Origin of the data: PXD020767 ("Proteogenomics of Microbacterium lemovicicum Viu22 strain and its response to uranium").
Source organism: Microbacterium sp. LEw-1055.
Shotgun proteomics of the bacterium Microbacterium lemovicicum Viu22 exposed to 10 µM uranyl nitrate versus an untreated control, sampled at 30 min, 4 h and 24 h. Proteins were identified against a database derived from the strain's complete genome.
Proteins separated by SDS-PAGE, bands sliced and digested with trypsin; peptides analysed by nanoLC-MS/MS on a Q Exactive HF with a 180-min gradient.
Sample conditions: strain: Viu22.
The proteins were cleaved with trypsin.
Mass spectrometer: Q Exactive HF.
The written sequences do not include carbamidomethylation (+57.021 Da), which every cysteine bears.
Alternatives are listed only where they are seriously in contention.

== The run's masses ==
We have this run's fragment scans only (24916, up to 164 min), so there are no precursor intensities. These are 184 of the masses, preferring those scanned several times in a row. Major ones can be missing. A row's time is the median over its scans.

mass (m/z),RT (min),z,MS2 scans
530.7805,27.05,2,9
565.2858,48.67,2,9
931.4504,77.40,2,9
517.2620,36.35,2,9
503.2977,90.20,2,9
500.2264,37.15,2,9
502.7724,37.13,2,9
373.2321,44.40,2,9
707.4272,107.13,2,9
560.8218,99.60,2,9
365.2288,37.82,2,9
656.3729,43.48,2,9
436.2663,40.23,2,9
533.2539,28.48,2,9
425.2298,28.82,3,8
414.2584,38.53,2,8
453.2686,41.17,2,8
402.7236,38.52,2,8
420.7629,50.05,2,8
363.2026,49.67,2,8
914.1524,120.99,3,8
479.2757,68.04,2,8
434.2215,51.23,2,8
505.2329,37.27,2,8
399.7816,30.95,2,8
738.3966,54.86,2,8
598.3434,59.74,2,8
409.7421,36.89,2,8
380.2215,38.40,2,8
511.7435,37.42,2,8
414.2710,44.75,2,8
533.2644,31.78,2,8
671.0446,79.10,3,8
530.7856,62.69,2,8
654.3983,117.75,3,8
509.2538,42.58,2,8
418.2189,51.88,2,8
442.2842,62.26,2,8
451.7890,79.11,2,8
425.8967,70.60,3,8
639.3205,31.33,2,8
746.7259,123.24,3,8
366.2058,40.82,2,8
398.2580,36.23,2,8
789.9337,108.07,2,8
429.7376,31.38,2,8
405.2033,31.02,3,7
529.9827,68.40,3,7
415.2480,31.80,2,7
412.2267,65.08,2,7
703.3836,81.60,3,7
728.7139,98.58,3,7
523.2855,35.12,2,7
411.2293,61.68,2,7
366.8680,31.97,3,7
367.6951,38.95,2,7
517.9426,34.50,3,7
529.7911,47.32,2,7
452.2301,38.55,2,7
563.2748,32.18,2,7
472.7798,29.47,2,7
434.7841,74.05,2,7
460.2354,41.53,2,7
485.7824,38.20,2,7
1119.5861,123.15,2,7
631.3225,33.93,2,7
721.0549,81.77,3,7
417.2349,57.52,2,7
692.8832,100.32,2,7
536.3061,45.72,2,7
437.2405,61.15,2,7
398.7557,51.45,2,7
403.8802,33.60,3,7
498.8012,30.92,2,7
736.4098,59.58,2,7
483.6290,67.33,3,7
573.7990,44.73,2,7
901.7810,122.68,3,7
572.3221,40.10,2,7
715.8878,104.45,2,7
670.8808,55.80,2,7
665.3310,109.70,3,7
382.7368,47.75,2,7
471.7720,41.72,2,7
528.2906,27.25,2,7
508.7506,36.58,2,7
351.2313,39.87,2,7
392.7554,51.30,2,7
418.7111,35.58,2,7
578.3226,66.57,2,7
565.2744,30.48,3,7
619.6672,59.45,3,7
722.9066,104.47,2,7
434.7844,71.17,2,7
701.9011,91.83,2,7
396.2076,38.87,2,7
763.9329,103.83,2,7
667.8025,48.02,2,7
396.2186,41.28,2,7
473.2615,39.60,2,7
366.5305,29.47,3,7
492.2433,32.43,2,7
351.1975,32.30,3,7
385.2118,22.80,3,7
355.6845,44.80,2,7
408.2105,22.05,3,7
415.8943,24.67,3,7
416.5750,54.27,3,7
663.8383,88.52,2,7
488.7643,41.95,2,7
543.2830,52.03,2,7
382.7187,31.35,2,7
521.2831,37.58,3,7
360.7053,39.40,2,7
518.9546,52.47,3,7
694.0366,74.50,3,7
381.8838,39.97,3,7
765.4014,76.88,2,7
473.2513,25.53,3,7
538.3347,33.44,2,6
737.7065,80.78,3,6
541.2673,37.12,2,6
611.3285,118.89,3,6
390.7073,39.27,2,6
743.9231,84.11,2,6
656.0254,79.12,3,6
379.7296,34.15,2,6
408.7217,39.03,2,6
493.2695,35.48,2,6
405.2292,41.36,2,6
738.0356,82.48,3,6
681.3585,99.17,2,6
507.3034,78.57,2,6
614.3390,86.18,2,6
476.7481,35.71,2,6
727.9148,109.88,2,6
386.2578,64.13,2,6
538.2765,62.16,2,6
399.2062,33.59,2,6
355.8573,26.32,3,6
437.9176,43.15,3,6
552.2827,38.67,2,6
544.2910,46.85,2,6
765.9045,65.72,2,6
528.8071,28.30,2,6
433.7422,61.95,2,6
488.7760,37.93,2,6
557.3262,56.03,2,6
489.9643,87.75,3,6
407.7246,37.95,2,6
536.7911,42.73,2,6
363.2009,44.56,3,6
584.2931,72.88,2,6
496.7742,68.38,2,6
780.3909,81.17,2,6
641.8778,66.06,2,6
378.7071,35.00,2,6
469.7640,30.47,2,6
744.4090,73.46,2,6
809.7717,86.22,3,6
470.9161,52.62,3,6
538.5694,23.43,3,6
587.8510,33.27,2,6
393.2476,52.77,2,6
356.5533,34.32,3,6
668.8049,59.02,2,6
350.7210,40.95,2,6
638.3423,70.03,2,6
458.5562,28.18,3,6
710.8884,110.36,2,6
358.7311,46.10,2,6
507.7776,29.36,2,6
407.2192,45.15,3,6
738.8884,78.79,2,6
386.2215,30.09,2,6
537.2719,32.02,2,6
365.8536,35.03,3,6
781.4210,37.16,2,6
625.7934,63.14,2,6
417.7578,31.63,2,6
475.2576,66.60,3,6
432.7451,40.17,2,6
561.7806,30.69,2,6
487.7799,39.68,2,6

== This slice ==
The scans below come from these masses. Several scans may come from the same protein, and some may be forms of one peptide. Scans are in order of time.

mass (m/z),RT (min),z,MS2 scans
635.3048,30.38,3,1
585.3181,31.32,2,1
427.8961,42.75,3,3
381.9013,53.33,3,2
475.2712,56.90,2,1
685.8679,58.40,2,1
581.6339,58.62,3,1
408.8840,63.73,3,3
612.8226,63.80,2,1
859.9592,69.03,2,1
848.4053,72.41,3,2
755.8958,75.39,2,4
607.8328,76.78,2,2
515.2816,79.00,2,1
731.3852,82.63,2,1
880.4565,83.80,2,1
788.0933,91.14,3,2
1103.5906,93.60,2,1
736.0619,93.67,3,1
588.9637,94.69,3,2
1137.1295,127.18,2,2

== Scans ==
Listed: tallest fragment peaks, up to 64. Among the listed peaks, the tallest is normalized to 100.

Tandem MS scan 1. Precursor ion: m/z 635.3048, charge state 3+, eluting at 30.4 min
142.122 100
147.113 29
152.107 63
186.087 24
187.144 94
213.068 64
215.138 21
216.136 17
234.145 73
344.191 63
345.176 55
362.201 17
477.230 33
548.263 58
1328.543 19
Fragment assignments: 147.113 y1; 234.145 y2; 362.201 y3; 477.230 y4; 548.263 y5; 215.138 b2; 216.136 y2-H2O; 344.191 y3-H2O; 345.176 y3-NH3; 187.144 a2; 186.087 internal-GQ
Best candidate: LTDNERLEAEGQADQSK (90%)

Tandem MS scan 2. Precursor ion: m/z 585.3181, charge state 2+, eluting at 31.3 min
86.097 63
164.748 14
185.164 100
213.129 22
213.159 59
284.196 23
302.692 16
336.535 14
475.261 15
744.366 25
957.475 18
Fragment assignments: 475.261 y5; 744.366 y8; 957.475 y11; 213.159 b2; 284.196 b3; 185.164 a2; 86.097 imm. L/I
Best candidate: VIAAAGPDAAASR (90%)

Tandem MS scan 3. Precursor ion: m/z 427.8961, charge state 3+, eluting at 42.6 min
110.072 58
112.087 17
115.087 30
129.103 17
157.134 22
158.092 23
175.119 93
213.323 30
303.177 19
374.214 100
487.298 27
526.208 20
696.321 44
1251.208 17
Fragment assignments: 175.119 y1; 303.177 y3; 374.214 y4; 487.298 y5; 526.208 b4; 158.092 y1-NH3; 110.072 imm. H; 112.087 imm. R-NH3
Best candidate: LCDHVAVIAAGR (99%)

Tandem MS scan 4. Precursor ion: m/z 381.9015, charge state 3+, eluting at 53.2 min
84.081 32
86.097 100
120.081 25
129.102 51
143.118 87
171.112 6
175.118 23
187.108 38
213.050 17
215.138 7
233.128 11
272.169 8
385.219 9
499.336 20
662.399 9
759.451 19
Fragment assignments: 175.118 y1; 272.169 y2; 499.336 y4; 662.399 y5; 759.451 y6; 171.112 b2; 143.118 a2; 215.138 internal-LT; 84.081 imm. K-NH3; 86.097 imm. L/I
Best candidate: GILTPYKVPR (99%)
Protein: Long-chain fatty acid--CoA ligase (RSA3_11165, A0A147F6X2, Microbacterium testaceum)

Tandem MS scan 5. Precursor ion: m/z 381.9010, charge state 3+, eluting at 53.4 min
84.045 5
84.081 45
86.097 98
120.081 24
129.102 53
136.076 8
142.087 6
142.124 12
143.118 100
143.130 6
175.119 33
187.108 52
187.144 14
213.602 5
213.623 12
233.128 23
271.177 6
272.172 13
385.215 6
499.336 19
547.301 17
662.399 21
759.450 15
Same precursor as scan 4 and at about the same time. Shared peaks include that scan's y1, y2, y4, y5 and y6.
Fragment assignments: 175.119 y1; 272.172 y2; 499.336 y4; 662.399 y5; 759.450 y6; 143.118 a2; 84.081 imm. K-NH3; 86.097 imm. L/I; 136.076 imm. Y
Best candidate: GILTPYKVPR (99%)
Protein: Long-chain fatty acid--CoA ligase (RSA3_11165, A0A147F6X2, Microbacterium testaceum)

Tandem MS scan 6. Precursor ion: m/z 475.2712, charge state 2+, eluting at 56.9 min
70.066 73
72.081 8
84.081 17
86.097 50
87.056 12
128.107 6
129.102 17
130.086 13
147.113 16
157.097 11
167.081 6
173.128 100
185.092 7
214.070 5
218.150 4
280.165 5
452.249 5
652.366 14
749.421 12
Fragment assignments: 147.113 y1; 218.150 y2; 452.249 y4; 652.366 y6; 749.421 y7; 129.102 y1-H2O; 130.086 y1-NH3; 280.165 b3-H2O; 173.128 a2; 157.097 internal-PS-CO; 167.081 internal-PS-H2O; 185.092 internal-PS; 70.066 imm. P; 84.081 imm. K-NH3; 86.097 imm. L/I
Best candidate: SLPSLYAAK (99%)

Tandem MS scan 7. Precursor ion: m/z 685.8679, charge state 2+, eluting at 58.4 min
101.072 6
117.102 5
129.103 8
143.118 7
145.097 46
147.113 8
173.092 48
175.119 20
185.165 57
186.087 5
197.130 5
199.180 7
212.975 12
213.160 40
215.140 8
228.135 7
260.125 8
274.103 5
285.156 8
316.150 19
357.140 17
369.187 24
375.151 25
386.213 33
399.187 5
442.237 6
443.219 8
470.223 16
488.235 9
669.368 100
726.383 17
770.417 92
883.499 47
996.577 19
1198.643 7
Fragment assignments: 175.119 y1; 386.213 y3; 669.368 y6; 770.417 y7; 883.499 y8; 996.577 y9; 1198.643 y11; 173.092 b2; 260.125 b3; 375.151 b4; 488.235 b5; 369.187 y3-NH3; 357.140 b4-H2O; 470.223 b5-H2O; 145.097 a2; 197.130 internal-VP; 215.140 internal-IT; 274.103 internal-ASD; 316.150 internal-SDL
Best candidate: TASDLITPSVPNR (99%)

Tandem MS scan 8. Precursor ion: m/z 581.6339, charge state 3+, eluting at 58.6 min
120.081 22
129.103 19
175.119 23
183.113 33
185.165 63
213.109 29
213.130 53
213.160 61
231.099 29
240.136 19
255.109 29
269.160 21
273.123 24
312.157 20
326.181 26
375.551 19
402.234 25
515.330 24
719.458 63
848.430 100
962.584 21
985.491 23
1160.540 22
Fragment assignments: 175.119 y1; 515.330 y4; 848.430 y7; 985.491 y8; 273.123 b4; 255.109 b4-H2O
Best candidate: GGGTVIVSSHSMDLVQR (90%)

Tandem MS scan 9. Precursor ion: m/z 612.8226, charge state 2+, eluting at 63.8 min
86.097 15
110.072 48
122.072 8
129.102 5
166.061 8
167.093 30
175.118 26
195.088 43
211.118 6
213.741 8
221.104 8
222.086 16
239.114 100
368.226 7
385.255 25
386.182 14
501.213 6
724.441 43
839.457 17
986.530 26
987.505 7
Fragment assignments: 175.118 y1; 385.255 y3; 724.441 y6; 839.457 y7; 986.530 y8; 239.114 b2; 386.182 b3; 501.213 b4; 368.226 y3-NH3; 221.104 b2-H2O; 211.118 a2; 86.097 imm. L/I; 110.072 imm. H
Best candidate: THFDIPEPIR (99%)

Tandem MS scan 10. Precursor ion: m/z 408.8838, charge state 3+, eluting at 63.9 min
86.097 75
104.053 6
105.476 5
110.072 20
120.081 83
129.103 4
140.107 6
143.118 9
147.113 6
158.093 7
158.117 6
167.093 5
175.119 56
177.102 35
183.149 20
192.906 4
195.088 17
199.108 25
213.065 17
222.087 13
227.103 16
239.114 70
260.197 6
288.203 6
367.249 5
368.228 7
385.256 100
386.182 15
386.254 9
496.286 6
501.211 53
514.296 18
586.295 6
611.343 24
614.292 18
The same neutral mass as scan 9, at another charge and at about the same time. Recurring here: scan 9's b2, b3, b4, y1 and y3.
Fragment assignments: 175.119 y1; 288.203 y2; 385.256 y3; 514.296 y4; 239.114 b2; 386.182 b3; 501.211 b4; 614.292 b5; 158.093 y1-NH3; 368.228 y3-NH3; 496.286 y4-H2O; 586.295 a5; 199.108 internal-PE-CO; 227.103 internal-PE; 86.097 imm. L/I; 110.072 imm. H; 120.081 imm. F
Best candidate: THFDIPEPIR (99%)

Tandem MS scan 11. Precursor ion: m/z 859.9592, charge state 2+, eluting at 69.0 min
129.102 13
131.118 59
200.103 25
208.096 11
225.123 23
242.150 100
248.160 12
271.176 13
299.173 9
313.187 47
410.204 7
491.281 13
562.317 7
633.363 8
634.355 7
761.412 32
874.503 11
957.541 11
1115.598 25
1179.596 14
Fragment assignments: 248.160 y2; 491.281 y5; 562.317 y6; 633.363 y7; 761.412 y9; 874.503 y10; 1179.596 y13; 242.150 b2; 313.187 b3; 129.102 y1-H2O; 957.541 y11-CH4SO; 1115.598 y13-CH4SO; 225.123 b2-NH3; 200.103 internal-QA; 299.173 internal-AAGV
Best candidate: LQAAGVSAM(+15.99)IGAAASGVTK (99%)

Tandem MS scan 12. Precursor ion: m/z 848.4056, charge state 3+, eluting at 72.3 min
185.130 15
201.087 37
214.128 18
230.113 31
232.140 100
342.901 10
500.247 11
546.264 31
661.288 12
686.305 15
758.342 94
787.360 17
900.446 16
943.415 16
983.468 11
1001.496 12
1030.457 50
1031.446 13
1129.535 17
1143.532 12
Fragment assignments: 232.140 y2; 546.264 y5; 661.288 y6; 758.342 y7; 943.415 y9; 1030.457 y10; 1143.532 y11; 500.247 b4; 686.305 b6; 787.360 b7; 900.446 b8; 1001.496 b9; 1129.535 b10; 214.128 y2-H2O; 983.468 b9-H2O; 185.130 internal-AL; 201.087 internal-AE; 230.113 internal-TQ
Best candidate: RDEVGETLTQAEALSNAPDQADGR (99%)

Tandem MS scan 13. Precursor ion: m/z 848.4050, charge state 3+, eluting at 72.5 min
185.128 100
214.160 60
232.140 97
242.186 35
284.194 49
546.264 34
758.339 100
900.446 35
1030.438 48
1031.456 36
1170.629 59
The same precursor as scan 12 and at about the same time. Recurring here: that scan's b8, y2, y5, y7 and y10.
Fragment assignments: 232.140 y2; 546.264 y5; 758.339 y7; 1030.438 y10; 900.446 b8; 185.128 internal-AL
Best candidate: RDEVGETLTQAEALSNAPDQADGR (60%) or other (40%)

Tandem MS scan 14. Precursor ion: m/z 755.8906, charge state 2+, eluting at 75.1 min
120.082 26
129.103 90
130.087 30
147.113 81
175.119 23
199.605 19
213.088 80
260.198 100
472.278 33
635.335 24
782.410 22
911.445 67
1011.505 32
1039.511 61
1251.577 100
Fragment assignments: 147.113 y1; 260.198 y2; 472.278 y4; 635.335 b5; 782.410 b6; 911.445 b7; 1039.511 b8; 1251.577 b10; 129.103 y1-H2O; 130.087 y1-NH3; 1011.505 a8; 213.088 internal-PD; 120.082 imm. F
Best candidate: RMFTVFEQPDLK (99%)

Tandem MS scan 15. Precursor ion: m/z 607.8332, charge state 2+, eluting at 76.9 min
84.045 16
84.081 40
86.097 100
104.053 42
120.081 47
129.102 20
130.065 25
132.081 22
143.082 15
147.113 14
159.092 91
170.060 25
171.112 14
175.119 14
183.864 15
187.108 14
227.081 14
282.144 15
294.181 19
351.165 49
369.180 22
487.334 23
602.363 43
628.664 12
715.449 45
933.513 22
Fragment assignments: 147.113 y1; 487.334 y4; 602.363 y5; 715.449 y6; 933.513 y8; 282.144 b3; 369.180 b4; 129.102 y1-H2O; 351.165 b4-H2O; 84.045 a1; 171.112 internal-AV; 187.108 internal-VS; 84.081 imm. K-NH3; 86.097 imm. L/I; 104.053 imm. M
Best candidate: (-17.03)-QAVSMIDAIRK (99%)

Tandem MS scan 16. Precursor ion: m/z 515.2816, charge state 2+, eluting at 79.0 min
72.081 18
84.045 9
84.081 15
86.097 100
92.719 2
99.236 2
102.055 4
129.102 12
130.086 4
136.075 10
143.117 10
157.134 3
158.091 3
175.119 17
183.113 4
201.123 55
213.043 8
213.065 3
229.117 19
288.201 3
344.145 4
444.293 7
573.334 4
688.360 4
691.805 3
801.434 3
Fragment assignments: 175.119 y1; 288.201 y2; 444.293 y4; 573.334 y5; 688.360 y6; 801.434 y7; 229.117 b2; 158.091 y1-NH3; 201.123 a2; 72.081 imm. V; 84.045 imm. E-H2O; 86.097 imm. L/I; 102.055 imm. E
Best candidate: DLLDEGVIR (99%)

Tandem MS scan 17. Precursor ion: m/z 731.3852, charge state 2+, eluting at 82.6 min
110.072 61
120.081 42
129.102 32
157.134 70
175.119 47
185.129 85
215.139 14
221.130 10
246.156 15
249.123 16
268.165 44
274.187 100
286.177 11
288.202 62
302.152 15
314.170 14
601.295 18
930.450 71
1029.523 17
Fragment assignments: 175.119 y1; 274.187 y2; 601.295 y5; 930.450 y8; 1029.523 y9; 185.129 b2; 286.177 b3; 268.165 b3-H2O; 157.134 a2; 221.130 internal-TF-CO; 249.123 internal-TF; 120.081 imm. F
Best candidate: IATFVSIEPDDVR (99%)

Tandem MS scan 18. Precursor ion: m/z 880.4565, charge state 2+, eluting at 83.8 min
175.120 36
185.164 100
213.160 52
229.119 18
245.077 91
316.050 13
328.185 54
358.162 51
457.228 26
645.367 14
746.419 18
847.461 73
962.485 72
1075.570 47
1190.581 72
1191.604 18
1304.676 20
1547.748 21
Fragment assignments: 175.120 y1; 645.367 y6; 746.419 y7; 847.461 y8; 962.485 y9; 1075.570 y10; 1547.748 y14; 213.160 b2; 328.185 b3; 457.228 b4; 185.164 a2; 229.119 internal-ID; 245.077 internal-DE; 358.162 internal-IDE
Best candidate: VIDELDLDTTSAQLAR (99%)

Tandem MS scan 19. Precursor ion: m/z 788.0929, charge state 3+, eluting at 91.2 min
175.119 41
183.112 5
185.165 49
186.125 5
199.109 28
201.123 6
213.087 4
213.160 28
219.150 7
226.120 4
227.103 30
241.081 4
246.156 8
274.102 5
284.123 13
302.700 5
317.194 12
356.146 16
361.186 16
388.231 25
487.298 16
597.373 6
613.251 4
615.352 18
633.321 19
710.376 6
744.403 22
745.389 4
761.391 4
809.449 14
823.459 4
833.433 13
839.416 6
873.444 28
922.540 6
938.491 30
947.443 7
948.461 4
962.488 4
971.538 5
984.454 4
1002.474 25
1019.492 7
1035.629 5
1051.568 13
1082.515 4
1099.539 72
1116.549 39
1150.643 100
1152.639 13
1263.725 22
Fragment assignments: 175.119 y1; 246.156 y2; 317.194 y3; 388.231 y4; 487.298 y5; 615.352 y6; 744.403 y7; 873.444 y8; 1002.474 y9; 1099.539 y10; 213.160 b2; 597.373 b5; 809.449 b7; 922.540 b8; 1035.629 b9; 1150.643 b10; 1263.725 b11; 938.491 b16 2+; 1082.515 y10-NH3; 185.165 a2; 199.109 internal-PE-CO; 213.087 internal-PD; 227.103 internal-PE; 356.146 internal-PEE; 613.251 internal-PEEEQ
Best candidate: VLVERPDLLDLPEEEQVAAAR (99%)
Probable second peptide in the scan: VFNVTGDVLNGEPGETVEVTER (3+, m/z 787.72): 361.186 b3; 633.321 y5; 833.433 y7; 1116.549 y10

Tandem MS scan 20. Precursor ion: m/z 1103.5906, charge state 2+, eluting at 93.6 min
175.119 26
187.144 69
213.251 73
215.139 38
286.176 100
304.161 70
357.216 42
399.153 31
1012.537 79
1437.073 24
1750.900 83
Fragment assignments: 175.119 y1; 304.161 y2; 1012.537 y9; 1750.900 y16; 215.139 b2; 286.176 b3; 357.216 b4; 187.144 a2; 399.153 internal-PDAD
Best candidate: TIAAVPDADVIQPGVQVIDER (90%)

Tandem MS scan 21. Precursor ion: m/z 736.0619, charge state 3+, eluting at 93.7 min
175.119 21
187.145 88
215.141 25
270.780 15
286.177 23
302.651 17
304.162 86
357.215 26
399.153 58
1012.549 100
Same neutral mass as scan 20, at another charge and at about the same time. The peaks in common include scan 20's b2, b3, b4, y1, y2 and y9.
Fragment assignments: 175.119 y1; 304.162 y2; 1012.549 y9; 215.141 b2; 286.177 b3; 357.215 b4; 187.145 a2; 399.153 internal-PDAD
Best candidate: TIAAVPDADVIQPGVQVIDER (90%)

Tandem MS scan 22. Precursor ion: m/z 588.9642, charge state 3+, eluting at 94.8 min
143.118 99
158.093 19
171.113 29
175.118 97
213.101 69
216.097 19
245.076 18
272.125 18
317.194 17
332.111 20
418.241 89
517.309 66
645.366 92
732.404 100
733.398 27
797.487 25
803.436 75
Fragment assignments: 175.118 y1; 317.194 y3; 418.241 y4; 517.309 y5; 645.366 y7; 732.404 y8; 803.436 y9; 158.093 y1-NH3; 143.118 internal-VA-CO; 171.113 internal-VA; 216.097 internal-ASG; 245.076 internal-DE; 272.125 internal-AEA; 332.111 internal-SDE
Best candidate: FSDEVAEALASGAVTAAR (90%)

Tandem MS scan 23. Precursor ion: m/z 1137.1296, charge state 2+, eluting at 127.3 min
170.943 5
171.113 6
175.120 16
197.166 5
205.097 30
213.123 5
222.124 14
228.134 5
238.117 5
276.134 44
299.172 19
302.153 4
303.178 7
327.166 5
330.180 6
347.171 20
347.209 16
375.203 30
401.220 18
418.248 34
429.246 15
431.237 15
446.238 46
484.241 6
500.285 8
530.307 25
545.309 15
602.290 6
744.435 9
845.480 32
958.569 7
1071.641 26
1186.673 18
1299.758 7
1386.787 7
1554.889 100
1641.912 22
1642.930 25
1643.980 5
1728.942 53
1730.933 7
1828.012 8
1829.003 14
Fragment assignments: 175.120 y1; 303.178 y2; 431.237 y3; 530.307 y4; 744.435 y6; 845.480 y7; 958.569 y8; 1071.641 y9; 1186.673 y10; 1299.758 y11; 1386.787 y12; 1554.889 y14; 1641.912 y15; 1728.942 y16; 1828.012 y17; 171.113 b2; 375.203 b4; 446.238 b5; 545.309 b6; 347.209 a4; 418.248 a5; 205.097 internal-FG; 228.134 internal-VQ; 276.134 internal-FGA; 484.241 internal-PASLD; 1829.003 y17 M+1
Best candidate: AVFGAVSSPASLDLLTTIVQQR (99%)

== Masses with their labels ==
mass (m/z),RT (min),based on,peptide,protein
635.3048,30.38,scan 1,LTDNERLEAEGQADQSK,-
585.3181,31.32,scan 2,VIAAAGPDAAASR,-
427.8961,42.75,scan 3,LCDHVAVIAAGR,-
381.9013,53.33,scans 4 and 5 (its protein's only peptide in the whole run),GILTPYKVPR,Long-chain fatty acid--CoA ligase (A0A147F6X2) (rests on one peptide)
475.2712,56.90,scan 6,SLPSLYAAK,-
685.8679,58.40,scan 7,TASDLITPSVPNR,-
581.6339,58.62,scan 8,GGGTVIVSSHSMDLVQR,-
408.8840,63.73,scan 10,THFDIPEPIR,-
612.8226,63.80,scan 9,THFDIPEPIR,-
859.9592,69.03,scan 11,LQAAGVSAM(+15.99)IGAAASGVTK,-
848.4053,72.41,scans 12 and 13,RDEVGETLTQAEALSNAPDQADGR,-
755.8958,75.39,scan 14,RMFTVFEQPDLK,-
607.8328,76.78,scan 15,(-17.03)-QAVSMIDAIRK,-
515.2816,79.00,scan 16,DLLDEGVIR,-
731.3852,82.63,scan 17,IATFVSIEPDDVR,-
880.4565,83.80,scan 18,VIDELDLDTTSAQLAR,-
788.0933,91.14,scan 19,VLVERPDLLDLPEEEQVAAAR,-
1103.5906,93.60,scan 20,TIAAVPDADVIQPGVQVIDER,-
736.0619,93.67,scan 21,TIAAVPDADVIQPGVQVIDER,-
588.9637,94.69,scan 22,FSDEVAEALASGAVTAAR,-
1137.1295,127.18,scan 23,AVFGAVSSPASLDLLTTIVQQR,-